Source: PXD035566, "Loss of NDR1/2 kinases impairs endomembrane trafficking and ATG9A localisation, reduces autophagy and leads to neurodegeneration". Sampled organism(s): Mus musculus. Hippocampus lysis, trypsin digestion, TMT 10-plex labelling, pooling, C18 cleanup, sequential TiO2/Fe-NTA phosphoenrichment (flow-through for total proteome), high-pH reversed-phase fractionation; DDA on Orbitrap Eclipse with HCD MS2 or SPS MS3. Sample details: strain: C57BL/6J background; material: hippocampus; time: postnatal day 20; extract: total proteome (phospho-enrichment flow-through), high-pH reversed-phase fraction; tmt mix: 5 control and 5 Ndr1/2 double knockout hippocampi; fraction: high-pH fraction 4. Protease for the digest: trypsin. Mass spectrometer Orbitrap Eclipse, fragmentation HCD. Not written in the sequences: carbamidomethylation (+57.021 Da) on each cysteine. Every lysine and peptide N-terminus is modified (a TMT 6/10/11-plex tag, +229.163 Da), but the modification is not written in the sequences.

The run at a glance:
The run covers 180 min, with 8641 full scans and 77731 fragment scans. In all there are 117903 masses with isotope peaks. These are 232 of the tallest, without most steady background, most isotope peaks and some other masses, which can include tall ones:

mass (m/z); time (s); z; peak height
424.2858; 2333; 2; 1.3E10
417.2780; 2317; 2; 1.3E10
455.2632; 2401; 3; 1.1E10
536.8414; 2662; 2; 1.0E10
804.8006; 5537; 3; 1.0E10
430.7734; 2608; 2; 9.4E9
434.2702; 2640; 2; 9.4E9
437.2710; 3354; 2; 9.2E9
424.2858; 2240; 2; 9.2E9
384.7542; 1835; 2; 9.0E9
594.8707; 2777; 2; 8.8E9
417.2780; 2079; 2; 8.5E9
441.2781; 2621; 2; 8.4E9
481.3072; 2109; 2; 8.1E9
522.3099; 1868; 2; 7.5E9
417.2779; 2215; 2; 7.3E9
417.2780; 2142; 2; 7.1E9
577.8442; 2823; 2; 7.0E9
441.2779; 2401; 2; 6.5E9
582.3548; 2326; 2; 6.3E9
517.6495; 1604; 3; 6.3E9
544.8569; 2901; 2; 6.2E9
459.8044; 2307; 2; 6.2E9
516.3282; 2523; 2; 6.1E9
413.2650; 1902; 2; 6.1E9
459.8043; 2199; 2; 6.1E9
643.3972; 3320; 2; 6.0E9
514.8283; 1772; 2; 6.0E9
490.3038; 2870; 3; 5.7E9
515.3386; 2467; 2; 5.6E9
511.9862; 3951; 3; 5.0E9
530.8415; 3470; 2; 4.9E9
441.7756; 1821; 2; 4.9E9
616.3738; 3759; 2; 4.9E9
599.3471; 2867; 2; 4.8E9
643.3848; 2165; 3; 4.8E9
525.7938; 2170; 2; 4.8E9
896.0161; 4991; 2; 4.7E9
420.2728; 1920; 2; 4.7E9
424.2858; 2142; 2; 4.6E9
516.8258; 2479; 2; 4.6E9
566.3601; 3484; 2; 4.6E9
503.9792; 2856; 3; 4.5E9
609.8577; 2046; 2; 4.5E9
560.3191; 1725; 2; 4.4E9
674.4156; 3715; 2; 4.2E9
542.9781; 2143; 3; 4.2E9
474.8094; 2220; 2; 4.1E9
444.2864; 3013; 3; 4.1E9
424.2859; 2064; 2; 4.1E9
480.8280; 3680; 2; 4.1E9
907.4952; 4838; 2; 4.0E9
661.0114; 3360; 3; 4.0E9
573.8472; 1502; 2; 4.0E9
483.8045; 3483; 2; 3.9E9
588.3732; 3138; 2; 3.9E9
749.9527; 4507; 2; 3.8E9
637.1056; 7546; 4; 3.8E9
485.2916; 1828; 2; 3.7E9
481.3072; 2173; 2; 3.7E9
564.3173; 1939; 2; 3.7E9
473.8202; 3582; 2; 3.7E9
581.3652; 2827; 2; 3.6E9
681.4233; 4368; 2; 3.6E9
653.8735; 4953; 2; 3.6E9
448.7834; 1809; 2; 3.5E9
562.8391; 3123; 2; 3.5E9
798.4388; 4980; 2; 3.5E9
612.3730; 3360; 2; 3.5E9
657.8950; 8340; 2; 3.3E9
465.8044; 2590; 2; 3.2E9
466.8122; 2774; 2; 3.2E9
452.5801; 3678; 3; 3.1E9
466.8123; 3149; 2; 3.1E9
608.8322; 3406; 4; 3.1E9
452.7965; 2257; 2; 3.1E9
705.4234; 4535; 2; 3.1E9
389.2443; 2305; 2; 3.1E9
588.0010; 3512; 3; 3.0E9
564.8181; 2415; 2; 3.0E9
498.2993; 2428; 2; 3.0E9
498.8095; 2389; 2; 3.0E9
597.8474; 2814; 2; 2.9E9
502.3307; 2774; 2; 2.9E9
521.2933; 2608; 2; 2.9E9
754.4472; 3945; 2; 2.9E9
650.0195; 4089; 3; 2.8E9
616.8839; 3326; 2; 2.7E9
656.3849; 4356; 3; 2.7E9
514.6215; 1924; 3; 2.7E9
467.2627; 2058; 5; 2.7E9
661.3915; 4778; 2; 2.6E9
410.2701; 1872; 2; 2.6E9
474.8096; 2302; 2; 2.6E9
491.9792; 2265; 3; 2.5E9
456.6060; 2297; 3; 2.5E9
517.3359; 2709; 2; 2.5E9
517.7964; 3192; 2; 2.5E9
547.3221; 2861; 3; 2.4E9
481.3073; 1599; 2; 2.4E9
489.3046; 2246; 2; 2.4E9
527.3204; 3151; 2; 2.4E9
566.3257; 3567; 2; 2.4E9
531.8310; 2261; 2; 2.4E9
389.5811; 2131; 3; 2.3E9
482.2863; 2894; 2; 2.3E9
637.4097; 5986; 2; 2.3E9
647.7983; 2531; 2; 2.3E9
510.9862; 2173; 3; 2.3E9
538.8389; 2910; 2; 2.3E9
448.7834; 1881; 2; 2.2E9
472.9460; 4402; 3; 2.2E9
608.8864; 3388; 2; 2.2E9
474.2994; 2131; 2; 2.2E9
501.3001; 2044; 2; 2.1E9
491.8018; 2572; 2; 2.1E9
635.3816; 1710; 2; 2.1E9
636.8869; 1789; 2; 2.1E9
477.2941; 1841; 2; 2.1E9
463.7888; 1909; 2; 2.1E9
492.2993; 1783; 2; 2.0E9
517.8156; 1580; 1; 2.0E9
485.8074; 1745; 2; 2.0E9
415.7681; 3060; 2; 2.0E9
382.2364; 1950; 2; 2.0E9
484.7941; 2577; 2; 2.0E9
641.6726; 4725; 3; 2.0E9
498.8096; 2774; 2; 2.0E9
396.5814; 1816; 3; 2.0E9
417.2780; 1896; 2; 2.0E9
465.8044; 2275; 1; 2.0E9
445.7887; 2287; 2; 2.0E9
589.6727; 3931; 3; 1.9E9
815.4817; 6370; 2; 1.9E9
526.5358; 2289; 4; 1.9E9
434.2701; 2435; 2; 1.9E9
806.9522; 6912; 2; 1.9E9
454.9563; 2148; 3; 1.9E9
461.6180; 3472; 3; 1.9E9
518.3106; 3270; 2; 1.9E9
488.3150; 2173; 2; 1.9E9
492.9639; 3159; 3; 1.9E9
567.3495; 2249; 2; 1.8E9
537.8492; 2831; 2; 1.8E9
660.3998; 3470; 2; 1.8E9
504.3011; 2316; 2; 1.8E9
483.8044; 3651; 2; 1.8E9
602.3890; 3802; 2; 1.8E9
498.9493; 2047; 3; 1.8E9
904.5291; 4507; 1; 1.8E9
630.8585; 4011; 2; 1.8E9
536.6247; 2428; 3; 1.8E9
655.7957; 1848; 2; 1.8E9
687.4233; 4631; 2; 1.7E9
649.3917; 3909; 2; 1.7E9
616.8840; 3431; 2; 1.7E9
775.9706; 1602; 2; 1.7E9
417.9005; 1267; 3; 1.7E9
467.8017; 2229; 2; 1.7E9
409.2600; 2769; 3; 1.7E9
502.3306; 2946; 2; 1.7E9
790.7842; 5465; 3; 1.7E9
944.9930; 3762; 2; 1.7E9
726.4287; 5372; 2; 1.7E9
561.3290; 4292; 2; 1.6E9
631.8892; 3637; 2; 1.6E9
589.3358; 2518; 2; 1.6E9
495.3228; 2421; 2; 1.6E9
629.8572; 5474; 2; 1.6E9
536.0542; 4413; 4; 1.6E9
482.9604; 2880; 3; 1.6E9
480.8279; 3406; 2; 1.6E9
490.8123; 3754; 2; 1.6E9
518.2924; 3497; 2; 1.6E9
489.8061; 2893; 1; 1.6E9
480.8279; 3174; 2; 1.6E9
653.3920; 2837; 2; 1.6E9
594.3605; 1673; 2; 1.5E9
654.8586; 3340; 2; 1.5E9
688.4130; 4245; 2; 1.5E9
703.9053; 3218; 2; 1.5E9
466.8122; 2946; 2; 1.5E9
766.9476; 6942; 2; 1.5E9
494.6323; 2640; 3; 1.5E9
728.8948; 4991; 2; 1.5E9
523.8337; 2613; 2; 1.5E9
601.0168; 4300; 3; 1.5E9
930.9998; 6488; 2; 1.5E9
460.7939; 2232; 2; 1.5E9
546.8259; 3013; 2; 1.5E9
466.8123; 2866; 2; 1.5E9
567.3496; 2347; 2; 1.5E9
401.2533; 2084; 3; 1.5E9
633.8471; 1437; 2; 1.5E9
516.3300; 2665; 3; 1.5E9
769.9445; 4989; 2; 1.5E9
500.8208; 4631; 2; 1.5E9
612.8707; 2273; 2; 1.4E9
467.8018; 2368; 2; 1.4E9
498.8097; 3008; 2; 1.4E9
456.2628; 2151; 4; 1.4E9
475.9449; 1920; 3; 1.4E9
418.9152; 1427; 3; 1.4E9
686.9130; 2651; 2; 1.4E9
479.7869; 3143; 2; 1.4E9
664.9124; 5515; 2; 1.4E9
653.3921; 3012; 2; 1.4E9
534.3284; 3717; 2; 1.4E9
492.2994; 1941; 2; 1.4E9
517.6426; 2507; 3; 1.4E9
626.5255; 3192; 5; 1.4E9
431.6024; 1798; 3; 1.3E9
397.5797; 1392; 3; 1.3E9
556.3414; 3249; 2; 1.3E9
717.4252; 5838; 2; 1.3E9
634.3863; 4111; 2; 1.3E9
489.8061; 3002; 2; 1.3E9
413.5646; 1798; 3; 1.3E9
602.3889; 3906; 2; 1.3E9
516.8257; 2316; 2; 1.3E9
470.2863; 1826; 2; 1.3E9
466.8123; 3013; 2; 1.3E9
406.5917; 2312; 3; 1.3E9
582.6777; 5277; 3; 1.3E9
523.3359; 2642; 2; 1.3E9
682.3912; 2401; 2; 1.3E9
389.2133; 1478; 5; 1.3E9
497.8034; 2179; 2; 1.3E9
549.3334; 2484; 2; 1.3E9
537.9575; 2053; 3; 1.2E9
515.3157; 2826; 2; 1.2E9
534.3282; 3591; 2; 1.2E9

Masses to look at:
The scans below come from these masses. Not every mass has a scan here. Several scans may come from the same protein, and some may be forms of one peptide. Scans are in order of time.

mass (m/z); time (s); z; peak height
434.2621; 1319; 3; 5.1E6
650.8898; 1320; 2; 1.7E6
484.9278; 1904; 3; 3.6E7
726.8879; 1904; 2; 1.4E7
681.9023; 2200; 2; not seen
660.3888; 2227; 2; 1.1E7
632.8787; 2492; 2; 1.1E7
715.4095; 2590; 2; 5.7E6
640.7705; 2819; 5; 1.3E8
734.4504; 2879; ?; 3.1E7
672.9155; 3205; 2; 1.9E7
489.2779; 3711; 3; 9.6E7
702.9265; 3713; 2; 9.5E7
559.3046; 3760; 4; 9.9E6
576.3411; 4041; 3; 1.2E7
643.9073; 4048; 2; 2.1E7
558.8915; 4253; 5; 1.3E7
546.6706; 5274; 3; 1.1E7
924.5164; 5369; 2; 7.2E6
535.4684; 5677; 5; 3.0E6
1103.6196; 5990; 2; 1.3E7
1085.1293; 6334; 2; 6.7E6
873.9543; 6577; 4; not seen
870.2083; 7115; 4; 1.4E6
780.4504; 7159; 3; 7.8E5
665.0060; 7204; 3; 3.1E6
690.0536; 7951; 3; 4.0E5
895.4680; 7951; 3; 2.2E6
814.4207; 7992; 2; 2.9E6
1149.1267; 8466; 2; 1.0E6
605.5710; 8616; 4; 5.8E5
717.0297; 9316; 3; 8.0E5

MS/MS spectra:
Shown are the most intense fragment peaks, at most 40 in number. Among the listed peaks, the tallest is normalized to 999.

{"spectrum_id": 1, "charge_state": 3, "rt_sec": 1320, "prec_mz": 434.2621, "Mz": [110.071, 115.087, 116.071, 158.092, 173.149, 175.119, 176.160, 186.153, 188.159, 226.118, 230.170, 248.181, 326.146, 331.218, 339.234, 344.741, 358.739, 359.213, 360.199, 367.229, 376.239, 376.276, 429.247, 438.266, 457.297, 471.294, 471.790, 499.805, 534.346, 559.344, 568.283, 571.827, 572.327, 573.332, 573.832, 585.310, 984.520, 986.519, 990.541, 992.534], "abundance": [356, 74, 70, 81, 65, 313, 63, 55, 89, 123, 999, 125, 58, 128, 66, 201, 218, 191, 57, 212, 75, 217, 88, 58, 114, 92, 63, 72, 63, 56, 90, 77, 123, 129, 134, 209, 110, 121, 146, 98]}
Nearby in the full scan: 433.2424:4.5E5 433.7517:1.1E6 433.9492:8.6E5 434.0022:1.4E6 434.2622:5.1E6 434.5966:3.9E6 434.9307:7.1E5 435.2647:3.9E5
Peptide: EKPQGQR
Certainty: 99%
Other possibilities: none
From: Echinoderm microtubule-associated protein-like 4 (Eml4, Q3UMY5)
Peak assignments: 230.17 -> intact tag, 175.12 -> y1, 358.74 -> b2(2+), 585.31 -> y5, 359.21 -> b1, 331.22 -> a1, 471.29 -> b4(2+), 568.28 -> y5-NH3, 158.09 -> y1-NH3, 499.81 -> b5(2+), 471.79 -> y6(2+), 360.20 -> y3

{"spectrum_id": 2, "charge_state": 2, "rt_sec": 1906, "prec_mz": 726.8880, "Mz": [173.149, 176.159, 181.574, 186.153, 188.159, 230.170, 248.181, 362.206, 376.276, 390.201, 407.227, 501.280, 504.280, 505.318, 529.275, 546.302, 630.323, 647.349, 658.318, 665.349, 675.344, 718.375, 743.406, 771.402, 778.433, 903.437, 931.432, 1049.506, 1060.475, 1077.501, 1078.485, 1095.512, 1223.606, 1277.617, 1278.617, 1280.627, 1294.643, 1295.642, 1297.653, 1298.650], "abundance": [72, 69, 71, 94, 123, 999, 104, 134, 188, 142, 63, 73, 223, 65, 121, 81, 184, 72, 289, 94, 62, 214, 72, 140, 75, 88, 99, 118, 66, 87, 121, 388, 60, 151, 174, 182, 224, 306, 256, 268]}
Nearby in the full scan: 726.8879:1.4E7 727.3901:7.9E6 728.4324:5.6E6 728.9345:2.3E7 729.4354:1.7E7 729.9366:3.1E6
Peptide: CRELCEK
Certainty: 99%
Other possibilities: none
From: Stress-induced-phosphoprotein 1 (Stip1, Q60864)
Peak assignments: 230.17 -> intact tag, 658.32 -> b3-NH3, 718.38 -> precursor-NH3(2+), 376.28 -> y1, 390.20 -> b1, 771.40 -> b4-NH3, 362.21 -> a1, 529.28 -> b2-NH3, 1049.51 -> a6, 931.43 -> b5-NH3, 665.35 -> y3, 1077.50 -> b6, 546.30 -> b2, 778.43 -> y4, 647.35 -> a3, 1060.48 -> b6-NH3, 505.32 -> y2, 675.34 -> b3

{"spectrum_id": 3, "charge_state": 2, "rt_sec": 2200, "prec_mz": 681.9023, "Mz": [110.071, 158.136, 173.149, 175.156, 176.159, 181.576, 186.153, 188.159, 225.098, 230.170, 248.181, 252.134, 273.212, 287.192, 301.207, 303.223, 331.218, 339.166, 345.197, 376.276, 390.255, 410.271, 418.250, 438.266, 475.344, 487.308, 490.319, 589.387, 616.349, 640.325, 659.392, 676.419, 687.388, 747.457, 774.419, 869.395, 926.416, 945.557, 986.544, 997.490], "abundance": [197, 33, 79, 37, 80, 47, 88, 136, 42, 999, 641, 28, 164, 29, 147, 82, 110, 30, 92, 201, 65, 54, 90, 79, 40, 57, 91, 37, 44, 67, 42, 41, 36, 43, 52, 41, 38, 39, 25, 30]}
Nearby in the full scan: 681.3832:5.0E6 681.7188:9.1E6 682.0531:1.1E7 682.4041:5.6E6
Peptide: TSPTASVNK
Certainty: 99%
Other possibilities: none
From: Soluble lamin-associated protein of 75 kDa (Fam169a, Q5XG69)
Peak assignments: 230.17 -> intact tag, 376.28 -> y1, 331.22 -> b1, 490.32 -> y2, 418.25 -> b2, 303.22 -> a1, 390.26 -> a2, 487.31 -> a3, 774.42 -> b6, 616.35 -> b4, 747.46 -> y5, 659.39 -> y4-NH3, 676.42 -> y4, 945.56 -> y7, 589.39 -> y3, 687.39 -> b5

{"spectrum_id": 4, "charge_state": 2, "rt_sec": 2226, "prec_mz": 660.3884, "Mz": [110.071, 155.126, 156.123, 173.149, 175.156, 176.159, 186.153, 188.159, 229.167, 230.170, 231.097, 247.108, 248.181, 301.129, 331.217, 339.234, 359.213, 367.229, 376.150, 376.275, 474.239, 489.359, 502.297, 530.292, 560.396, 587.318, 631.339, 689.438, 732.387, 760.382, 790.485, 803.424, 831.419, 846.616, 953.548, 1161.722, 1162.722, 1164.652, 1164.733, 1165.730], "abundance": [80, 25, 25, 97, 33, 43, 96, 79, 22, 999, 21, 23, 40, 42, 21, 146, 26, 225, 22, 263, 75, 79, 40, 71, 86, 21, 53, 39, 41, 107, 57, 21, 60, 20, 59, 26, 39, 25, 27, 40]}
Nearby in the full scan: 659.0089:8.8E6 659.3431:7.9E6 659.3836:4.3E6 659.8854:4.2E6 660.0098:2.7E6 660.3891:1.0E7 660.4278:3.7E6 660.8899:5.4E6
Peptide: HYTEAIK
Certainty: 99%
Other possibilities: none
From: Stress-induced-phosphoprotein 1 (Stip1, Q60864)
Peak assignments: 230.17 -> intact tag, 376.28 -> y1, 367.23 -> b1, 339.23 -> a1, 760.38 -> b4, 560.40 -> y3, 110.07 -> imm H, 489.36 -> y2, 530.29 -> b2, 831.42 -> b5, 953.55 -> y6, 790.49 -> y5, 631.34 -> b3, 732.39 -> a4, 502.30 -> a2, 689.44 -> y4, 803.42 -> a5, 231.10 -> TE internal

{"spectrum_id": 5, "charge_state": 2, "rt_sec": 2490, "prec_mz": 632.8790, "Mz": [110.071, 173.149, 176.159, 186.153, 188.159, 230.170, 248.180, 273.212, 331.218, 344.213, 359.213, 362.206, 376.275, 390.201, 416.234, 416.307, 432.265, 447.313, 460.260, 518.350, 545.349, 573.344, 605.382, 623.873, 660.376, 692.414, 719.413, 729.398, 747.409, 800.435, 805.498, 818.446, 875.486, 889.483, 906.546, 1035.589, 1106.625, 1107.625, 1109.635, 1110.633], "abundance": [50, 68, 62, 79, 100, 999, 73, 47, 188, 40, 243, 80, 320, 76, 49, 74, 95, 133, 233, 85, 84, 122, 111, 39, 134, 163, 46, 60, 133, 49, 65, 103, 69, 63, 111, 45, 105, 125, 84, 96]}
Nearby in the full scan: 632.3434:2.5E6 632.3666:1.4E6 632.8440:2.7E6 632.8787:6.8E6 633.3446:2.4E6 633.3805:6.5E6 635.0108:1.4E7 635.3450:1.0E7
Peptide: ETLSSAAK
Certainty: 99%
Other possibilities: none
From: Echinoderm microtubule-associated protein-like 4 (Eml4, Q3UMY5)
Peak assignments: 230.17 -> intact tag, 376.28 -> y1, 359.21 -> b1, 460.26 -> b2, 331.22 -> a1, 692.41 -> y5, 660.38 -> b4, 447.31 -> y2, 747.41 -> b5, 573.34 -> b3, 605.38 -> y4, 906.55 -> y7, 818.45 -> b6, 432.27 -> a2, 518.35 -> y3, 545.35 -> a3, 805.50 -> y6, 889.48 -> b7, 729.40 -> b5-H2O, 800.44 -> b6-H2O, 719.41 -> a5, 623.87 -> precursor-H2O(2+)

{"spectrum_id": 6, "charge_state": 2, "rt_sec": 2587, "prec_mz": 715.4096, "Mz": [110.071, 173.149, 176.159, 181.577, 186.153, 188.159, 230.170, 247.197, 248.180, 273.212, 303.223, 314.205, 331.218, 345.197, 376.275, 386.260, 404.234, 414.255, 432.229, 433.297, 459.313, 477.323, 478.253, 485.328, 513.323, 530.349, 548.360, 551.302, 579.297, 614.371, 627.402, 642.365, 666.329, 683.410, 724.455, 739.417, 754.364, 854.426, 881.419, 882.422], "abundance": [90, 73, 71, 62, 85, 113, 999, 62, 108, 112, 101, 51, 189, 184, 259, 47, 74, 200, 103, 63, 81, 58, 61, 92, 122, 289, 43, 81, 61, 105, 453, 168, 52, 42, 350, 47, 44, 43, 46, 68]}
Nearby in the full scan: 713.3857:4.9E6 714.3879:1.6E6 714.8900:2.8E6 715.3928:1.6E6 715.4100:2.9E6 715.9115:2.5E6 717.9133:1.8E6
Peptide: TM(ox)VEPPPGK
Certainty: 99%
Other possibilities: none
From: Echinoderm microtubule-associated protein-like 4 (Eml4, Q3UMY5)
Peak assignments: 230.17 -> intact tag, 627.40 -> y4, 724.46 -> y5, 530.35 -> y3, 376.28 -> y1, 414.26 -> b2-CH4SO, 331.22 -> b1, 642.37 -> b4-CH4SO, 513.32 -> y3-NH3, 303.22 -> a1, 433.30 -> y2, 478.25 -> b2, 314.21 -> y4(2+), 739.42 -> b5-CH4SO, 683.41 -> precursor-CH4SO(2+)
Looks chimeric with: DSFSSQATK (2+, m/z 714.89): 432.23 -> b2, 477.32 -> y2, 548.36 -> y3, 579.30 -> b3, 666.33 -> b4, 881.42 -> b6

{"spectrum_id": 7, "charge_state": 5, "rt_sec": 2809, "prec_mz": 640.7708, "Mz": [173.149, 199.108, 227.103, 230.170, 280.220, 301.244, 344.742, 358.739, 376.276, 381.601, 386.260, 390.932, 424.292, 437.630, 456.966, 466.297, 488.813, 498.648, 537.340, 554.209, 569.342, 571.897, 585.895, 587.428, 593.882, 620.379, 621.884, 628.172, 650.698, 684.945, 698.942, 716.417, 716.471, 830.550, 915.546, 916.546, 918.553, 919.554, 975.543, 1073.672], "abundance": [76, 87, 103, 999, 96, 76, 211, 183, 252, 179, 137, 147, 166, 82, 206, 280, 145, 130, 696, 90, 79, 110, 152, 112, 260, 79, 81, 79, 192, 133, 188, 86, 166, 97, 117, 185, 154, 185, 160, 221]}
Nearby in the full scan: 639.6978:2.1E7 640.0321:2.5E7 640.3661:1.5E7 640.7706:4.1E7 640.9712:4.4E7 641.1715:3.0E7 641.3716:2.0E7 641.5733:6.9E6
Peptide: KEPKPEPM(ox)EEDLPENKK
Certainty: 99%
Other possibilities: none
From: Stress-induced-phosphoprotein 1 (Stip1, Q60864)
Peak assignments: 230.17 -> intact tag, 537.34 -> y5(2+), 466.30 -> b6(3+), 593.88 -> y6(2+), 376.28 -> y1, 1073.67 -> y5, 698.94 -> b6(2+), 358.74 -> b2(2+), 424.29 -> y3(2+), 716.47 -> b2, 585.90 -> b4(2+), 390.93 -> b4(3+), 488.81 -> y4(2+), 498.65 -> b7(3+), 587.43 -> b1, 227.10 -> EP internal, 830.55 -> y3-NH3, 199.11 -> EP-CO internal

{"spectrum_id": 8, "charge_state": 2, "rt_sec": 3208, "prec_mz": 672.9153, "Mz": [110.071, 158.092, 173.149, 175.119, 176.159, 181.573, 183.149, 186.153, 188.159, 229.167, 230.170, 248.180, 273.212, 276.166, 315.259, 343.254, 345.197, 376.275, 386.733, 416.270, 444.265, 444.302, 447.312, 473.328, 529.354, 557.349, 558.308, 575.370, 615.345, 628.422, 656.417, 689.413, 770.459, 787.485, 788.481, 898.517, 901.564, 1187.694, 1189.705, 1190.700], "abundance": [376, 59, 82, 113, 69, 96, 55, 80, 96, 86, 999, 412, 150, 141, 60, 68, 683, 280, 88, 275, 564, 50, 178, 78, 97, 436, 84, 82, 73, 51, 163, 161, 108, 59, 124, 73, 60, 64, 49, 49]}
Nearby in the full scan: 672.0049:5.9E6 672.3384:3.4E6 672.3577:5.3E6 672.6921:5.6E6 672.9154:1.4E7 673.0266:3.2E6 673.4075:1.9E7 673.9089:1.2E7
Peptide: DVIVNQAK
Certainty: 99%
Other possibilities: none
From: Echinoderm microtubule-associated protein-like 4 (Eml4, Q3UMY5)
Peak assignments: 230.17 -> intact tag, 345.20 -> b1, 444.27 -> b2, 557.35 -> b3, 376.28 -> y1, 416.27 -> a2, 447.31 -> y2, 656.42 -> b4, 689.41 -> y4, 788.48 -> y5, 770.46 -> b5, 529.35 -> a3, 575.37 -> y3, 898.52 -> b6, 901.56 -> y6, 628.42 -> a4

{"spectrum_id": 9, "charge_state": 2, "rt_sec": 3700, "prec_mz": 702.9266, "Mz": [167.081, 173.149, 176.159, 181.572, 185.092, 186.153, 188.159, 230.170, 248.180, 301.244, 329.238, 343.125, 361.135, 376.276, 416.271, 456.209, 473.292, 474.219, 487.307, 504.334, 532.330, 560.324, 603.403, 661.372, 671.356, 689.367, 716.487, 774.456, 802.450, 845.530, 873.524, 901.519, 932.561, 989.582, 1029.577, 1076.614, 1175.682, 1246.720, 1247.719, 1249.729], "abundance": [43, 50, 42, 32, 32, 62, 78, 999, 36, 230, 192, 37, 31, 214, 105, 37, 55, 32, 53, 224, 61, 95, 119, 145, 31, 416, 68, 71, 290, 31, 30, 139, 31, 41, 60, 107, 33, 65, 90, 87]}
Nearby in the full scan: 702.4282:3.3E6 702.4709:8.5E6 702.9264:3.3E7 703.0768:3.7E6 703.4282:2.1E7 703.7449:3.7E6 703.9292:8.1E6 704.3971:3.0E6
Peptide: VSGSELVQK
Certainty: 99%
Other possibilities: none
From: 26S proteasome regulatory subunit 8 (Psmc5, P62196)
Peak assignments: 230.17 -> intact tag, 689.37 -> b5, 802.45 -> b6, 301.24 -> a1, 504.33 -> y2, 376.28 -> y1, 329.24 -> b1, 661.37 -> a5, 901.52 -> b7, 603.40 -> y3, 1076.61 -> y8, 416.27 -> b2, 560.32 -> b4, 774.46 -> a6, 716.49 -> y4, 532.33 -> a4, 1029.58 -> b8, 473.29 -> b3, 487.31 -> y2-NH3, 989.58 -> y7, 671.36 -> b5-H2O, 932.56 -> y6, 845.53 -> y5, 361.14 -> SGSE internal, 873.52 -> a7

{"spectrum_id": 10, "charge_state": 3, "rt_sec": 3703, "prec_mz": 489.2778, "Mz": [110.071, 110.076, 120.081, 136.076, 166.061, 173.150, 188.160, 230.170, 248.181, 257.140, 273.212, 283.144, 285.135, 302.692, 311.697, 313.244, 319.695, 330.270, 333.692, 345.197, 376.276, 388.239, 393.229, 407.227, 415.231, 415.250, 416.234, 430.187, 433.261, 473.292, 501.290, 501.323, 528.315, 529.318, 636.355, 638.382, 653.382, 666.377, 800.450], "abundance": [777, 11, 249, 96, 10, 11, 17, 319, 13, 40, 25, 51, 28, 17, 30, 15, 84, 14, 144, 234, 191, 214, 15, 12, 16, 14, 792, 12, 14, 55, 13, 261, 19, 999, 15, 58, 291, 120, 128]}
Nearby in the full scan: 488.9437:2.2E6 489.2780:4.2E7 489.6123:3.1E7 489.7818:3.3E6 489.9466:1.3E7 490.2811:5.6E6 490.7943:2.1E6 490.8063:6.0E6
Peptide: DAIHFYNK
Certainty: 99%
Other possibilities: none
From: Stress-induced-phosphoprotein 1 (Stip1, Q60864)
Peak assignments: 529.32 -> b3, 416.23 -> b2, 110.07 -> imm H, 230.17 -> intact tag, 653.38 -> y3, 501.32 -> a3, 120.08 -> imm F, 345.20 -> b1, 388.24 -> a2, 376.28 -> y1, 333.69 -> b4(2+), 800.45 -> y4, 666.38 -> b4, 136.08 -> imm Y, 638.38 -> a4, 473.29 -> y2-NH3, 257.14 -> HF-CO internal, 285.14 -> HF internal, 636.36 -> y3-NH3, 407.23 -> b5(2+)

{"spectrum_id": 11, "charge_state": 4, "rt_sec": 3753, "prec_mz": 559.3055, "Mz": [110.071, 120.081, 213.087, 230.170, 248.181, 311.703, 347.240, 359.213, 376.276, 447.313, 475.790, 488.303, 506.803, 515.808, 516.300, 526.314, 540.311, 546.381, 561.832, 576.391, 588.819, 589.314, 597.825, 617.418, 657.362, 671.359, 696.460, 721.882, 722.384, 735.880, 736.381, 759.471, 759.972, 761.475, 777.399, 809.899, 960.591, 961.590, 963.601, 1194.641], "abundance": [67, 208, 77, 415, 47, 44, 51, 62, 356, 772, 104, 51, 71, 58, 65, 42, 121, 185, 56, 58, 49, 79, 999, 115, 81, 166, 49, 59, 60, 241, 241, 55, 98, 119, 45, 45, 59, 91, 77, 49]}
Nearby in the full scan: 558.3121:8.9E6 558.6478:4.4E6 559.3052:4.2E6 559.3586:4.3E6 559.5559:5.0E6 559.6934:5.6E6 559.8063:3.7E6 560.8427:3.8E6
Peptide: RVHVTQEDFEM(ox)AVAK
Certainty: 99%
Other possibilities: none
From: 26S proteasome regulatory subunit 8 (Psmc5, P62196)
Peak assignments: 597.83 -> b8(2+), 447.31 -> y2, 230.17 -> intact tag, 376.28 -> y1, 735.88 -> b10(2+), 736.38 -> b10(2+) 13C, 120.08 -> imm F, 546.38 -> y3, 671.36 -> b9(2+), 540.31 -> b7(2+), 617.42 -> y4, 475.79 -> b6(2+), 589.31 -> b8-NH3(2+), 110.07 -> imm H, 1194.64 -> b8, 588.82 -> b8-H2O(2+), 311.70 -> b3(2+)

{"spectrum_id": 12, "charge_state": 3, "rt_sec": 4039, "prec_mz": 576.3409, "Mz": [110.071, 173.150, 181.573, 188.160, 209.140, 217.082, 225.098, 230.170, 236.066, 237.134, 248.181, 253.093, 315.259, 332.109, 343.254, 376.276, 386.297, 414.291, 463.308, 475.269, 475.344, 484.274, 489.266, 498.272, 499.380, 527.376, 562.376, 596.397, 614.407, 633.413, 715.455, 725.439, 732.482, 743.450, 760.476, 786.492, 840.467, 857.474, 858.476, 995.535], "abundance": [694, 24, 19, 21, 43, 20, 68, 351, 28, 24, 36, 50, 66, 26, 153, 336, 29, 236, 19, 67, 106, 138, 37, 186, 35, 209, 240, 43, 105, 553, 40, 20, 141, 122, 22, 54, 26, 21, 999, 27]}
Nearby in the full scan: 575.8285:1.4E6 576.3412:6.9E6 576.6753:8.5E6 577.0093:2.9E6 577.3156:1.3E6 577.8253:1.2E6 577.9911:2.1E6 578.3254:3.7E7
Peptide: LAISEDHVASVK
Certainty: 99%
Other possibilities: none
From: Echinoderm microtubule-associated protein-like 4 (Eml4, Q3UMY5)
Peak assignments: 858.48 -> b6, 110.07 -> imm H, 633.41 -> y4, 230.17 -> intact tag, 376.28 -> y1, 562.38 -> y3, 414.29 -> b2, 527.38 -> b3, 498.27 -> b7(2+), 343.25 -> b1, 732.48 -> y5, 484.27 -> y7-NH3(2+), 743.45 -> b5, 475.34 -> y2, 614.41 -> b4, 225.10 -> DH-CO internal, 315.26 -> a1, 253.09 -> DH internal, 209.14 -> HV-CO internal, 596.40 -> b4-H2O, 715.46 -> y5-NH3, 489.27 -> b7-H2O(2+), 499.38 -> a3, 386.30 -> a2, 995.54 -> b7, 840.47 -> b6-H2O, 332.11 -> SED internal, 237.13 -> HV internal, 217.08 -> SE internal, 725.44 -> b5-H2O

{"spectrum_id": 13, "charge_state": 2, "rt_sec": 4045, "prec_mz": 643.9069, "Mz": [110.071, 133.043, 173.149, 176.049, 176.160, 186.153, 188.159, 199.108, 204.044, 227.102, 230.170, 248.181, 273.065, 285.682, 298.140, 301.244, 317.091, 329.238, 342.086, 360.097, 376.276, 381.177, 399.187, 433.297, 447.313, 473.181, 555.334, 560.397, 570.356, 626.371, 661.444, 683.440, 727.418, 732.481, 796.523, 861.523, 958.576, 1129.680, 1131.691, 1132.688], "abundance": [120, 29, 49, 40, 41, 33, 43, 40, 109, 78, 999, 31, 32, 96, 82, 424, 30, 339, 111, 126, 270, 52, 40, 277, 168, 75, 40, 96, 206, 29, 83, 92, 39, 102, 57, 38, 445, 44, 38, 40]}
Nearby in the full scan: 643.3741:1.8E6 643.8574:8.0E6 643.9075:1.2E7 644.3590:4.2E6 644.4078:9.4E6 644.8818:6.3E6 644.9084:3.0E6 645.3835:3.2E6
Peptide: VPEATLAK
Certainty: 99%
Other possibilities: none
From: Soluble lamin-associated protein of 75 kDa (Fam169a, Q5XG69)
Peak assignments: 230.17 -> intact tag, 958.58 -> y7, 301.24 -> a1, 329.24 -> b1, 376.28 -> y1, 447.31 -> y2, 732.48 -> y5, 560.40 -> y3, 661.44 -> y4, 298.14 -> PEA internal, 227.10 -> PE internal, 555.33 -> b3, 199.11 -> PE-CO internal, 399.19 -> PEAT internal, 727.42 -> b5, 861.52 -> y6, 626.37 -> b4

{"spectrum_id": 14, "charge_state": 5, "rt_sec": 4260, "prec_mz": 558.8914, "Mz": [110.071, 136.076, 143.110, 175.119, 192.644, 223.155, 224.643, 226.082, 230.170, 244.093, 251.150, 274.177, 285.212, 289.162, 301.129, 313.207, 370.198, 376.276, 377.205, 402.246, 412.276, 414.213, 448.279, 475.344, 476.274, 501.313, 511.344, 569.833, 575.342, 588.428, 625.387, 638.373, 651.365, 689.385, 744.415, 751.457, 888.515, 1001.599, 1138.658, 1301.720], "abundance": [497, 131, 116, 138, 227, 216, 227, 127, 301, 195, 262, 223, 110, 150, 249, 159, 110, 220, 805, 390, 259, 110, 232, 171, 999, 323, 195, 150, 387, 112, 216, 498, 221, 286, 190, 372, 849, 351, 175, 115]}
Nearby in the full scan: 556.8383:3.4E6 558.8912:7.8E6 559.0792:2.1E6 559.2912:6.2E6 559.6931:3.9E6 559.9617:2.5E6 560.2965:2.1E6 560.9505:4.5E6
Peptide: M(ox)VVNEGADGGQSVYHIHLHVLGGR
Certainty: 99%
Other possibilities: none
From: Adenosine 5'-monophosphoramidase HINT1 (Hint1, P70349)
Peak assignments: 476.27 -> b2, 888.52 -> y8, 377.21 -> b1, 638.37 -> y6, 110.07 -> imm H, 402.25 -> y4, 575.34 -> b3, 751.46 -> y7, 1001.60 -> y9, 501.31 -> y5, 230.17 -> intact tag, 689.39 -> b4, 251.15 -> HI internal, 412.28 -> b2-CH4SO, 301.13 -> YH internal, 448.28 -> a2, 651.37 -> y11(2+), 223.16 -> HI-CO internal, 625.39 -> b4-CH4SO, 244.09 -> NE internal, 511.34 -> b3-CH4SO, 744.42 -> y13(2+), 1138.66 -> y10, 289.16 -> y3, 569.83 -> y10(2+), 175.12 -> y1, 136.08 -> imm Y, 226.08 -> NE-H2O internal, 1301.72 -> y11, 414.21 -> YHI internal

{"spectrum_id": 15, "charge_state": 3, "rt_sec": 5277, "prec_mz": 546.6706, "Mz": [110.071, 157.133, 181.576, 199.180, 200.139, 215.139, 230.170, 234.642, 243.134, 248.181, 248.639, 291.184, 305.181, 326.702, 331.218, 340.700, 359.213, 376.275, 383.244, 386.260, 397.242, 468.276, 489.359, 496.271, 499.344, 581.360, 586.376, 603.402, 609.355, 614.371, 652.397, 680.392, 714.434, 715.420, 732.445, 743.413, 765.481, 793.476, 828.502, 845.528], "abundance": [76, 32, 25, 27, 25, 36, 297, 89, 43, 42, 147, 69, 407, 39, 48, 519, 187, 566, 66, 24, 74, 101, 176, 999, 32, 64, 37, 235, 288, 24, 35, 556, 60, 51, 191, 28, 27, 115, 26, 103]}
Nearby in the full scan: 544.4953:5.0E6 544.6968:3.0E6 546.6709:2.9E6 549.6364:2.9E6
Peptide: EHLAILENIK
Certainty: 99%
Other possibilities: none
From: Expressed sequence AA414768 (AA414768, A0ABJ3HP67)
Peak assignments: 496.27 -> b2, 376.28 -> y1, 680.39 -> b4, 340.70 -> b4(2+), 305.18 -> b3(2+), 230.17 -> intact tag, 609.36 -> b3, 603.40 -> y3, 732.45 -> y4, 359.21 -> b1, 489.36 -> y2, 248.64 -> b2(2+), 793.48 -> b5, 845.53 -> y5, 468.28 -> a2, 110.07 -> imm H, 397.24 -> b5(2+), 581.36 -> a3, 714.43 -> y4-H2O, 715.42 -> y4-NH3, 331.22 -> a1, 243.13 -> LE internal, 586.38 -> y3-NH3, 215.14 -> LE-CO internal, 652.40 -> a4, 765.48 -> a5, 828.50 -> y5-NH3

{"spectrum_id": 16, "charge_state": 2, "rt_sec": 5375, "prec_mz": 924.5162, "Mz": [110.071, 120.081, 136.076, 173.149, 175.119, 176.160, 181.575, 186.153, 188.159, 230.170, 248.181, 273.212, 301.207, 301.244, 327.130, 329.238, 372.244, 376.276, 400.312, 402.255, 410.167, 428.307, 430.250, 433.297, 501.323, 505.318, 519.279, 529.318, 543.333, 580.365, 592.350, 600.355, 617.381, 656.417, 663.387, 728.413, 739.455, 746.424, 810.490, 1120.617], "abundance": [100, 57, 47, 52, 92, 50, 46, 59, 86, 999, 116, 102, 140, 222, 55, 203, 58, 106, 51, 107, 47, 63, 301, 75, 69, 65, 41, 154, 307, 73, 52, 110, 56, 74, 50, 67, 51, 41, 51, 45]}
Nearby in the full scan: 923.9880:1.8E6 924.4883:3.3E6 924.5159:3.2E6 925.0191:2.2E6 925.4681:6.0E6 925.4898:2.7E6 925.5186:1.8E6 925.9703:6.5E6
Peptide: AQ(deam)VAQPGGDTIFGK
Certainty: 99%
Other possibilities: none
From: Adenosine 5'-monophosphoramidase HINT1 (Hint1, P70349)
Peak assignments: 230.17 -> intact tag, 430.25 -> b2, 529.32 -> b3, 301.21 -> b1, 600.36 -> b4, 402.26 -> a2, 376.28 -> y1, 273.21 -> a1, 433.30 -> y2, 580.37 -> y3, 501.32 -> a3, 728.41 -> b5, 120.08 -> imm F, 327.13 -> PGGD internal, 1120.62 -> y9

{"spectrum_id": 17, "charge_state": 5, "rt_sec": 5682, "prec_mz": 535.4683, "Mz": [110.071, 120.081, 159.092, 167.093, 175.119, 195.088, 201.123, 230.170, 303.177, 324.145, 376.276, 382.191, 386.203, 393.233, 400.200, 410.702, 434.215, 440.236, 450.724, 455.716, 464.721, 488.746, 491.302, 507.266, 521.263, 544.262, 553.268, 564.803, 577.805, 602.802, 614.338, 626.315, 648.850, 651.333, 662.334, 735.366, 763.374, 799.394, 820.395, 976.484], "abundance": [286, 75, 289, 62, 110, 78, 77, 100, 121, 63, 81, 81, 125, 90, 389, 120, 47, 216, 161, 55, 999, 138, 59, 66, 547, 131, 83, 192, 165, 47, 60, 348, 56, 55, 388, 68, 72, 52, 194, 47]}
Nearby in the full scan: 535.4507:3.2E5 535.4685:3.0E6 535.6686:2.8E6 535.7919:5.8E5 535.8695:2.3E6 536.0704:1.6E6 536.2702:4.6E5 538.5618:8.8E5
Peptide: YPGDHELLWEVEGVGHWHQR
Certainty: 99%
Other possibilities: none
From: Soluble lamin-associated protein of 75 kDa (Fam169a, Q5XG69)
Peak assignments: 464.72 -> b6(2+), 521.26 -> b7(2+), 400.20 -> b5(2+), 662.33 -> b4, 626.32 -> y4, 159.09 -> imm W, 110.07 -> imm H, 440.24 -> y3, 820.40 -> y6, 577.81 -> b8(2+), 488.75 -> y8(2+), 544.26 -> y9-H2O(2+), 303.18 -> y2, 410.70 -> y6(2+), 175.12 -> y1, 230.17 -> intact tag, 393.23 -> b1, 553.27 -> y9(2+), 382.19 -> y5(2+), 195.09 -> GH internal, 763.37 -> y5, 735.37 -> b10(2+), 324.15 -> HW internal, 167.09 -> GH-CO internal, 455.72 -> b6-H2O(2+), 799.39 -> b5, 602.80 -> y10(2+), 976.48 -> y8

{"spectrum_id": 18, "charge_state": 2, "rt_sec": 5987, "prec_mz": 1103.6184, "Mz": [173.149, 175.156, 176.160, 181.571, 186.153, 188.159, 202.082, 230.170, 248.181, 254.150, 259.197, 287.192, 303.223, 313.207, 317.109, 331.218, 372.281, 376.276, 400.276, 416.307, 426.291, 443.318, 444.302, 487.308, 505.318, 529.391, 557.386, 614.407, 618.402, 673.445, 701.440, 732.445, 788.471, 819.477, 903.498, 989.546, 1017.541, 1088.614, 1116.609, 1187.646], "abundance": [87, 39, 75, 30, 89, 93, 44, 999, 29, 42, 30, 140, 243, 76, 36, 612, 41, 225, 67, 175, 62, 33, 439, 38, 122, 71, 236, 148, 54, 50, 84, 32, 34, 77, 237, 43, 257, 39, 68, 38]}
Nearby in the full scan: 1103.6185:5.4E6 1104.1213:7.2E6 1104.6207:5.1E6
Peptide: TLLGSSDNVATVSNIEK
Certainty: 99%
Other possibilities: none
From: Soluble lamin-associated protein of 75 kDa (Fam169a, Q5XG69)
Peak assignments: 230.17 -> intact tag, 331.22 -> b1, 444.30 -> b2, 1017.54 -> b8, 303.22 -> a1, 903.50 -> b7, 557.39 -> b3, 376.28 -> y1, 416.31 -> a2, 614.41 -> b4, 505.32 -> y2, 701.44 -> b5, 819.48 -> y5, 529.39 -> a3, 1116.61 -> b9, 426.29 -> b2-H2O, 618.40 -> y3, 673.45 -> a5, 202.08 -> SN internal, 989.55 -> a8, 1088.61 -> a9, 487.31 -> y2-H2O, 1187.65 -> b10, 317.11 -> SDN internal, 788.47 -> b6, 732.45 -> y4

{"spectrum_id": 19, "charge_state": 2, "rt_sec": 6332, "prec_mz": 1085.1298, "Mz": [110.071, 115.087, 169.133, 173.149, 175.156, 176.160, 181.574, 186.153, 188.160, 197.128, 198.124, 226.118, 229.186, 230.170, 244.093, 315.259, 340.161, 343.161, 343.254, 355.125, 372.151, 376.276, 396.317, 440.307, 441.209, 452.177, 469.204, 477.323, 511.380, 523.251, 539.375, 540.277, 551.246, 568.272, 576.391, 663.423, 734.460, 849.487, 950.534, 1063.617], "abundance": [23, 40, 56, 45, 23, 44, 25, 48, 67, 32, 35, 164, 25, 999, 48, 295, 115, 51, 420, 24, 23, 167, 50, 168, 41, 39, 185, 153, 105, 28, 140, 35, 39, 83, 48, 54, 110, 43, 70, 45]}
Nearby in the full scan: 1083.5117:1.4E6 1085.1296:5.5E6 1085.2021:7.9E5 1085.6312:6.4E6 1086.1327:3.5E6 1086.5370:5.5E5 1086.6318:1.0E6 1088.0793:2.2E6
Peptide: LPVPQNEVITDASVTK
Certainty: 99%
Other possibilities: none
From: Echinoderm microtubule-associated protein-like 4 (Eml4, Q3UMY5)
Peak assignments: 230.17 -> intact tag, 343.25 -> b1, 315.26 -> a1, 469.20 -> PQNE internal, 440.31 -> b2, 376.28 -> y1, 226.12 -> PQ internal, 477.32 -> y2, 539.38 -> b3, 340.16 -> PQN internal, 734.46 -> y5, 511.38 -> a3, 568.27 -> PQNEV internal, 950.53 -> y7, 169.13 -> PV-CO internal, 663.42 -> y4, 343.16 -> NEV internal, 576.39 -> y3, 244.09 -> NE internal, 1063.62 -> y8, 849.49 -> y6, 198.12 -> PQ-CO internal, 197.13 -> PV internal, 372.15 -> QNE internal

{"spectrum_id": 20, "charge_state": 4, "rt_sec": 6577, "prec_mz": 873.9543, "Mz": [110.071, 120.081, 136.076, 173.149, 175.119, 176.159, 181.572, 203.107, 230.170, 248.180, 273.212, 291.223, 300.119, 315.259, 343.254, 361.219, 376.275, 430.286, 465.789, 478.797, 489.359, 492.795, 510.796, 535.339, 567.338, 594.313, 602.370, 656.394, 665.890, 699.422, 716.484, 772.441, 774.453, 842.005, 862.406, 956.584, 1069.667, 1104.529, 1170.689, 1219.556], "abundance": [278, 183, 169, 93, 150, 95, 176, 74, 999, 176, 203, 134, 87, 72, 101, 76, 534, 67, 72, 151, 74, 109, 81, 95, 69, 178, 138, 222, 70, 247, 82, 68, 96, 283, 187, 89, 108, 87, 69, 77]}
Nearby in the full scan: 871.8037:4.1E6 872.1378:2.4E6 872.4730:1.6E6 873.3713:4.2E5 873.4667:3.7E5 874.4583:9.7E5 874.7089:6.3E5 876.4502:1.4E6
Peptide: GRPITM(ox)FIPSDVDNYDDIRTELPPEK
Certainty: 60%
Other possibilities: other (prob. 40%)
From: Echinoderm microtubule-associated protein-like 4 (Eml4, Q3UMY5), if the peptide is right
Peak assignments: 230.17 -> intact tag, 376.28 -> y1, 699.42 -> y4, 656.39 -> y9(2+), 120.08 -> imm F, 136.08 -> imm Y, 602.37 -> y3, 300.12 -> PSD internal

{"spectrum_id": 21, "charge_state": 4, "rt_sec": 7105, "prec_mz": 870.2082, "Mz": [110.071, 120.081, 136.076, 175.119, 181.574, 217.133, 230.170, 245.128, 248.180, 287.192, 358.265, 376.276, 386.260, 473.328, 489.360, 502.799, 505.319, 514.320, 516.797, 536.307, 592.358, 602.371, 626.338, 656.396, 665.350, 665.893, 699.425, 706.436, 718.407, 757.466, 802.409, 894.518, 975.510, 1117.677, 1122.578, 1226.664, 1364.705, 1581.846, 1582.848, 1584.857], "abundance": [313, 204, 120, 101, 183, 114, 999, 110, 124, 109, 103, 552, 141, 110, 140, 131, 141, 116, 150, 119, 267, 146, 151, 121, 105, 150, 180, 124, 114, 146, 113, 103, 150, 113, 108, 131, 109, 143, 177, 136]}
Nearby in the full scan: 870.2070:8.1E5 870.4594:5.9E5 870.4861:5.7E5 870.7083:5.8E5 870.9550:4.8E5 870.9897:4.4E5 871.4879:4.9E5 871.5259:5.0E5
Peptide: GRPITMFIPSDVDNYDDIRTELPPEK isolated at M+1
Certainty: 90%
Other possibilities: none
From: Echinoderm microtubule-associated protein-like 4 (Eml4, Q3UMY5)
Peak assignments: 230.17 -> intact tag, 376.28 -> y1, 120.08 -> imm F, 699.43 -> y4, 516.80 -> b7(2+), 602.37 -> y3, 505.32 -> y2, 656.40 -> y9(2+), 136.08 -> imm Y, 287.19 -> b1, 358.27 -> y1-H2O

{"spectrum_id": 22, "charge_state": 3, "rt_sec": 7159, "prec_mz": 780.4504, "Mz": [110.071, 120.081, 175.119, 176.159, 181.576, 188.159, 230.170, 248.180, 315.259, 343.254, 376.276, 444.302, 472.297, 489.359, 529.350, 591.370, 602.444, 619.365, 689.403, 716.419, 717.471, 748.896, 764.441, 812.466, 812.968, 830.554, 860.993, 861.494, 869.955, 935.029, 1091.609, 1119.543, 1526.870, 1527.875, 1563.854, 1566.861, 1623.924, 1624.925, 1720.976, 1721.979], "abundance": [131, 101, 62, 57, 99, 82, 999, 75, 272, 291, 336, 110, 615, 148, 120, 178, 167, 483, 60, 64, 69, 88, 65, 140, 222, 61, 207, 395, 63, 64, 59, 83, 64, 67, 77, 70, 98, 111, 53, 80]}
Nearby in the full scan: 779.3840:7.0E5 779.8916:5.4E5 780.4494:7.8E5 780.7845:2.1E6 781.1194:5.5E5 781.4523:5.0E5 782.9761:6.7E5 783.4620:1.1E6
Peptide: IEFPPPNEEARLDILK
Certainty: 99%
Other possibilities: none
From: 26S proteasome regulatory subunit 8 (Psmc5, P62196)
Peak assignments: 230.17 -> intact tag, 472.30 -> b2, 619.37 -> b3, 861.49 -> y13(2+) 13C, 376.28 -> y1, 343.25 -> b1, 315.26 -> a1, 812.97 -> y12(2+) 13C, 860.99 -> y13(2+), 591.37 -> a3, 602.44 -> y3, 489.36 -> y2, 812.47 -> y12(2+), 529.35 -> y7(2+), 1624.93 -> y12 13C, 444.30 -> a2, 120.08 -> imm F, 1623.92 -> y12, 1721.98 -> y13 13C, 717.47 -> y4, 1527.88 -> y11 13C, 716.42 -> b4, 1526.87 -> y11, 830.55 -> y5, 1720.98 -> y13

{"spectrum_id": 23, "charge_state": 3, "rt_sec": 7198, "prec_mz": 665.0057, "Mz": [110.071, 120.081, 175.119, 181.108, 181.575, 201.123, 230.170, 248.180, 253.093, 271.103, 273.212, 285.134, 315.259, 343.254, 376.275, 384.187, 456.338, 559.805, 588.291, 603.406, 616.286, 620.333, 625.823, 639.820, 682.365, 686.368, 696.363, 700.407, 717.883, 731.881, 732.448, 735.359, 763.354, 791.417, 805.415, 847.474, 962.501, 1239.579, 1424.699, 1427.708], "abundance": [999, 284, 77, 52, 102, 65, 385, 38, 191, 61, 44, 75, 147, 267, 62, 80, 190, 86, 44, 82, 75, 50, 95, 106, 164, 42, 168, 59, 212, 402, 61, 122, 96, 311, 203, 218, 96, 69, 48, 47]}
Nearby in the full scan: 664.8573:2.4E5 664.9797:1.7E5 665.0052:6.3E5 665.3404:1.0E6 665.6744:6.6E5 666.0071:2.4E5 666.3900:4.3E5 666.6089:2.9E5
Peptide: IIFEDDRCLAFHDI
Certainty: 99%
Other possibilities: none
From: Adenosine 5'-monophosphoramidase HINT1 (Hint1, P70349)
Peak assignments: 110.07 -> imm H, 731.88 -> b10(2+), 230.17 -> intact tag, 120.08 -> imm F, 343.25 -> b1, 847.47 -> b5, 805.42 -> b11(2+), 253.09 -> HD internal, 456.34 -> b2, 696.36 -> b9(2+), 315.26 -> a1, 639.82 -> b8(2+), 962.50 -> b6, 559.81 -> b7(2+), 603.41 -> b3, 384.19 -> y3, 285.13 -> FH internal, 732.45 -> b4

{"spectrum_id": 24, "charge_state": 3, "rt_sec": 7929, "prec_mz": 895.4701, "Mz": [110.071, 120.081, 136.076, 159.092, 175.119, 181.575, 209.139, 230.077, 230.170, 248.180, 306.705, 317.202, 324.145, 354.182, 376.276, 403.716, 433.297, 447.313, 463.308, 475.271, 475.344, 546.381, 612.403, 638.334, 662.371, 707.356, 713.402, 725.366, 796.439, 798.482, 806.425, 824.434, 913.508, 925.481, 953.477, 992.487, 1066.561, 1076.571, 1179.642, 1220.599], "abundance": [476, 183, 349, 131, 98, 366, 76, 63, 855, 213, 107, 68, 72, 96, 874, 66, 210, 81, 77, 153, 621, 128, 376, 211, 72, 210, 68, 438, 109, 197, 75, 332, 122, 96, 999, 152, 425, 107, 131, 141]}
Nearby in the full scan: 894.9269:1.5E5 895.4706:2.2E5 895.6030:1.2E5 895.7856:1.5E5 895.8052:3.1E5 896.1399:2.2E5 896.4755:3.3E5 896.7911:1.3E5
Peptide: SGTYSVELINDSLYDWHVK
Certainty: 99%
Other possibilities: none
From: Expressed sequence AA414768 (AA414768, A0ABJ3HP67)
Peak assignments: 953.48 -> b7, 376.28 -> y1, 230.17 -> intact tag, 475.34 -> y2, 110.07 -> imm H, 725.37 -> b5, 1066.56 -> b8, 612.40 -> y3, 136.08 -> imm Y, 824.43 -> b6, 638.33 -> b4, 707.36 -> b5-H2O, 798.48 -> y4, 475.27 -> b3, 159.09 -> imm W, 1179.64 -> b9, 913.51 -> y5, 796.44 -> a6, 306.71 -> y3(2+), 1076.57 -> y6, 925.48 -> a7, 806.43 -> b6-H2O, 324.15 -> WH internal, 317.20 -> b1, 230.08 -> ND internal

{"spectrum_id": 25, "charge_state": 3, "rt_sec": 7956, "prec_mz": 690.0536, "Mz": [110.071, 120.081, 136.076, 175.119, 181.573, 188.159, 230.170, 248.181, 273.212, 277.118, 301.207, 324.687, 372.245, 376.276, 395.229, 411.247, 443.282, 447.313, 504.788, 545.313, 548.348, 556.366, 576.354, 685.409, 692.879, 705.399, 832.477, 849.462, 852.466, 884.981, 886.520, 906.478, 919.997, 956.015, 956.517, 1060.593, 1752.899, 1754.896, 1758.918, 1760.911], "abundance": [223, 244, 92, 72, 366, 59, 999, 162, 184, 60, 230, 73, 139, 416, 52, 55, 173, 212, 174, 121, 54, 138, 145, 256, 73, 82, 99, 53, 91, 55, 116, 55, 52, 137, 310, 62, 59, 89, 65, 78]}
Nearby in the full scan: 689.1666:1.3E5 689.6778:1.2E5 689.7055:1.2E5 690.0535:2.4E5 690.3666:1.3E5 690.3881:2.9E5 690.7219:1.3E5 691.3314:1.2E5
Peptide: AAALEFLN(deam)RFEEAK
Certainty: 99%
Other possibilities: none
From: Stress-induced-phosphoprotein 1 (Stip1, Q60864)
Peak assignments: 230.17 -> intact tag, 376.28 -> y1, 685.41 -> b5, 120.08 -> imm F, 301.21 -> b1, 447.31 -> y2, 273.21 -> a1, 504.79 -> y6(2+), 443.28 -> b3, 576.35 -> y3, 372.25 -> b2, 556.37 -> b4, 832.48 -> b6, 852.47 -> y5, 705.40 -> y4, 1060.59 -> b8, 277.12 -> EF internal

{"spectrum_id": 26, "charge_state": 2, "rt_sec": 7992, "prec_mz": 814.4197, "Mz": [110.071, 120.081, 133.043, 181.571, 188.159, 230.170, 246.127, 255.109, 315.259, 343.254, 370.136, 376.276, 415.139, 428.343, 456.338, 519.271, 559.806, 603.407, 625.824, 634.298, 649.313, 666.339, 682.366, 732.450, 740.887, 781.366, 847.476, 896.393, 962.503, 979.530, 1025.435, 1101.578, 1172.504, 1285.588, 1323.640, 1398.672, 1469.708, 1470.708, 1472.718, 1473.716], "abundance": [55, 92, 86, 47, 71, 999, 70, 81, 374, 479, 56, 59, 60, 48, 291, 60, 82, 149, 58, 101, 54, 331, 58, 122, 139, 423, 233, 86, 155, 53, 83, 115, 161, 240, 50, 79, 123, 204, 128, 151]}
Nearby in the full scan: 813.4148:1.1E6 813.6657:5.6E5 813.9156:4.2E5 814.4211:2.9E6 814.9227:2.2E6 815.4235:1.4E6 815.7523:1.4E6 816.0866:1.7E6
Compared with scan 23, the neutral mass is about 365.17 Da lighter. Shared peaks include that scan's b1, b2, b3, b4, b5, b6 and b7(2+).
Peptide: IIFEDDRCLAF
Certainty: 99%
Other possibilities: none
From: Adenosine 5'-monophosphoramidase HINT1 (Hint1, P70349)
Peak assignments: 230.17 -> intact tag, 343.25 -> b1, 781.37 -> y6, 315.26 -> a1, 666.34 -> y5, 456.34 -> b2, 1285.59 -> y10, 847.48 -> b5, 1172.50 -> y9, 962.50 -> b6, 603.41 -> b3, 732.45 -> b4, 1101.58 -> b7-NH3, 634.30 -> y10-H2O(2+), 120.08 -> imm F, 133.04 -> imm C(cam), 896.39 -> y7, 1025.44 -> y8, 559.81 -> b7(2+), 649.31 -> y5-NH3, 428.34 -> a2

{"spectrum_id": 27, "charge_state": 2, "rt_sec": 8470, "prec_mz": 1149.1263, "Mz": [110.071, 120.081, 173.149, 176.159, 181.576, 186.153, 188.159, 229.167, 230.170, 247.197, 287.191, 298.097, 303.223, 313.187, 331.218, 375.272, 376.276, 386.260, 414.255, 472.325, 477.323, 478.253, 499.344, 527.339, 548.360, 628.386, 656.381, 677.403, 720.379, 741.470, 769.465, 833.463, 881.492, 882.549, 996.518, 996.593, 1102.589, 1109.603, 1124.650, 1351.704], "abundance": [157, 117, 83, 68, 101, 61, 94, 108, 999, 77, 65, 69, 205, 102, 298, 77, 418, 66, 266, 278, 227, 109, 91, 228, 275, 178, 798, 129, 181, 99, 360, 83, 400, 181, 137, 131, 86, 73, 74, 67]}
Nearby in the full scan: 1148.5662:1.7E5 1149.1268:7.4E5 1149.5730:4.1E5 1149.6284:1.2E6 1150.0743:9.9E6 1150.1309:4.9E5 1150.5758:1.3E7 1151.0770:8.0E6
Peptide: TM(ox)LELLNQLDGFEATK
Certainty: 99%
Other possibilities: none
From: 26S proteasome regulatory subunit 8 (Psmc5, P62196)
Peak assignments: 230.17 -> intact tag, 656.38 -> b4-CH4SO, 376.28 -> y1, 881.49 -> y6, 769.47 -> b5-CH4SO, 331.22 -> b1, 548.36 -> y3, 414.26 -> b2-CH4SO, 527.34 -> b3-CH4SO, 477.32 -> y2, 303.22 -> a1, 882.55 -> b6-CH4SO, 720.38 -> b4, 996.52 -> y7, 996.59 -> b7-CH4SO, 677.40 -> y4, 120.08 -> imm F, 478.25 -> b2, 833.46 -> b5, 1124.65 -> b8-CH4SO, 1109.60 -> y8, 1351.70 -> y10

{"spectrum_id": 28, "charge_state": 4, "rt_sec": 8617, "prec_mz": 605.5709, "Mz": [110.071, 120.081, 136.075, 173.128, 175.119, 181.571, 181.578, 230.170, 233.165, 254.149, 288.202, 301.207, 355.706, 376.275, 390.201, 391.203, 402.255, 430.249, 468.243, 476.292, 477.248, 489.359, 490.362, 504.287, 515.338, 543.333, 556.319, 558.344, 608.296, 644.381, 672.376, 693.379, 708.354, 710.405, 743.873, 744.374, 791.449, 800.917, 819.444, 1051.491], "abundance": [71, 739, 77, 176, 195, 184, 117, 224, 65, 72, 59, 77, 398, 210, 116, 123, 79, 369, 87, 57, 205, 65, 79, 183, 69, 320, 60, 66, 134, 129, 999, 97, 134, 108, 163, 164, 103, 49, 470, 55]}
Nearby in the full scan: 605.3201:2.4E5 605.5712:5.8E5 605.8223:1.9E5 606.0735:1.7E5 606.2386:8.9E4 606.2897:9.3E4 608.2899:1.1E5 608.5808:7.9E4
Peptide: AELEFLASIFDQDHERLR isolated at M+1
Certainty: 99%
Other possibilities: none
From: Expressed sequence AA414768 (AA414768, A0ABJ3HP67)
Peak assignments: 672.38 -> b4, 120.08 -> imm F, 819.44 -> b5, 355.71 -> y5(2+), 430.25 -> b2, 543.33 -> b3, 230.17 -> intact tag, 477.25 -> y7(2+), 175.12 -> y1, 744.37 -> y12(2+) 13C, 743.87 -> y12(2+), 608.30 -> y9(2+), 708.35 -> y11(2+), 644.38 -> a4, 390.20 -> LEF internal, 710.41 -> y5, 791.45 -> a5, 693.38 -> y5-NH3, 468.24 -> y7-H2O(2+), 402.26 -> a2, 301.21 -> b1, 110.07 -> imm H, 515.34 -> a3, 556.32 -> y4-NH3, 288.20 -> y2, 1051.49 -> y8-NH3

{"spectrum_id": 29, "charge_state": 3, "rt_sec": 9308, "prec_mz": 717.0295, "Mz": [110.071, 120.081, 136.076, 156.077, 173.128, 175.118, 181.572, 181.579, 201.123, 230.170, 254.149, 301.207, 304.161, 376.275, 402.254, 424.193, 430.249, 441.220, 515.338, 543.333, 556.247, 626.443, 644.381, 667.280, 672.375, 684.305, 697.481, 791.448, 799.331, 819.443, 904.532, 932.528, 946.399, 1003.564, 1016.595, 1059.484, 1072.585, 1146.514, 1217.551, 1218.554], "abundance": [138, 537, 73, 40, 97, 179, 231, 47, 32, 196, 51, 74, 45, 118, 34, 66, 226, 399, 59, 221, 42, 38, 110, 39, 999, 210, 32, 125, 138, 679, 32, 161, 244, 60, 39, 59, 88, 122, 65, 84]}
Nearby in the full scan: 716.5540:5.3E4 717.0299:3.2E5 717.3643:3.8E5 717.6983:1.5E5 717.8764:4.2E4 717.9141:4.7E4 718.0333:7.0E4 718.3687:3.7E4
Peptide: AELEFLASIFDQDHER
Certainty: 99%
Other possibilities: none
From: Expressed sequence AA414768 (AA414768, A0ABJ3HP67)
Peak assignments: 672.38 -> b4, 819.44 -> b5, 120.08 -> imm F, 441.22 -> y3, 946.40 -> y7, 430.25 -> b2, 543.33 -> b3, 684.31 -> y5, 230.17 -> intact tag, 175.12 -> y1, 932.53 -> b6, 799.33 -> y6, 110.07 -> imm H, 791.45 -> a5, 1146.51 -> y9, 644.38 -> a4, 173.13 -> SI-CO internal, 1072.59 -> b8-H2O, 1218.55 -> y10 13C, 301.21 -> b1, 424.19 -> y3-NH3, 1217.55 -> y10, 1003.56 -> b7, 515.34 -> a3, 1059.48 -> y8, 304.16 -> y2, 556.25 -> y4, 667.28 -> y5-NH3, 402.25 -> a2, 904.53 -> a6, 201.12 -> SI internal

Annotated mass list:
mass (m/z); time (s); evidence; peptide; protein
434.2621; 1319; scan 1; EKPQGQR; Eml4
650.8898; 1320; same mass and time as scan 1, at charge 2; EKPQGQR; Eml4
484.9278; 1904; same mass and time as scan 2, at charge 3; CRELCEK; Stip1
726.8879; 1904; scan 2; CRELCEK; Stip1
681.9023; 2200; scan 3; TSPTASVNK; Fam169a
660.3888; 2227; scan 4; HYTEAIK; Stip1
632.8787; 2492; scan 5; ETLSSAAK; Eml4
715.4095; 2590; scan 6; TM(ox)VEPPPGK; Eml4
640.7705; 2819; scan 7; KEPKPEPM(ox)EEDLPENKK; Stip1
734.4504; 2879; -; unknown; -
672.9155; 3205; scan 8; DVIVNQAK; Eml4
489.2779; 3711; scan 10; DAIHFYNK; Stip1
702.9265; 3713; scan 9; VSGSELVQK; Psmc5
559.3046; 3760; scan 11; RVHVTQEDFEM(ox)AVAK; Psmc5
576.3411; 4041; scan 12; LAISEDHVASVK; Eml4
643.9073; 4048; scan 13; VPEATLAK; Fam169a
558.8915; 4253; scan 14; M(ox)VVNEGADGGQSVYHIHLHVLGGR; Hint1
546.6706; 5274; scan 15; EHLAILENIK; Expressed sequence AA414768 (A0ABJ3HP67)
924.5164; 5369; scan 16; AQ(deam)VAQPGGDTIFGK; Hint1
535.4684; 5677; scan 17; YPGDHELLWEVEGVGHWHQR; Fam169a
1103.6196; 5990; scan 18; TLLGSSDNVATVSNIEK; Fam169a
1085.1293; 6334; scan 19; LPVPQNEVITDASVTK; Eml4
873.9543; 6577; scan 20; GRPITM(ox)FIPSDVDNYDDIRTELPPEK (uncertain); Eml4, if the peptide is right
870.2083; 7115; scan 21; GRPITMFIPSDVDNYDDIRTELPPEK isolated at M+1; Eml4
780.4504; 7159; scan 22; IEFPPPNEEARLDILK; Psmc5
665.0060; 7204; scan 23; IIFEDDRCLAFHDI; Hint1
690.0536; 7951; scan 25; AAALEFLN(deam)RFEEAK; Stip1
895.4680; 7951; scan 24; SGTYSVELINDSLYDWHVK; Expressed sequence AA414768 (A0ABJ3HP67)
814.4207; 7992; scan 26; IIFEDDRCLAF; Hint1
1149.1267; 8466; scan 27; TM(ox)LELLNQLDGFEATK; Psmc5
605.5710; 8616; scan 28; AELEFLASIFDQDHERLR isolated at M+1; Expressed sequence AA414768 (A0ABJ3HP67)
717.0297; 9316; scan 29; AELEFLASIFDQDHER; Expressed sequence AA414768 (A0ABJ3HP67)

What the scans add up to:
- Scans 1, 5, 6, 8, 12, 19 and 21: 7 peptides of Echinoderm microtubule-associated protein-like 4 (Eml4, Q3UMY5). These scans cover residues 52-63, 105-112, 120-126, 217-224, 244-269, 496-504 and 879-894 of its 988 residues. Scan 20 may belong here too.
- Scans 2, 4, 7, 10 and 25: 5 peptides of Stress-induced-phosphoprotein 1 (Stip1, Q60864). These scans cover residues 79-92, 207-223, 278-284, 318-325 and 382-388 of its 543 residues.
- Scans 3, 13, 17 and 18: 4 peptides of Soluble lamin-associated protein of 75 kDa (Fam169a, Q5XG69). These scans cover residues 232-251, 358-366, 478-485 and 519-535 of its 665 residues.
- Scans 9, 11, 22 and 27: 4 peptides of 26S proteasome regulatory subunit 8 (Psmc5, P62196). These scans cover residues 214-222, 272-287, 315-330 and 375-389 of its 406 residues.
- Scans 14, 16, 23 and 26: 4 peptides of Adenosine 5'-monophosphoramidase HINT1 (Hint1, P70349). These scans cover residues 8-21, 31-44 and 96-119 of its 126 residues.
- Scans 15, 24, 28 and 29: 4 peptides of Expressed sequence AA414768 (AA414768, A0ABJ3HP67). These scans cover residues 7-24, 190-199 and 236-254 of its 387 residues.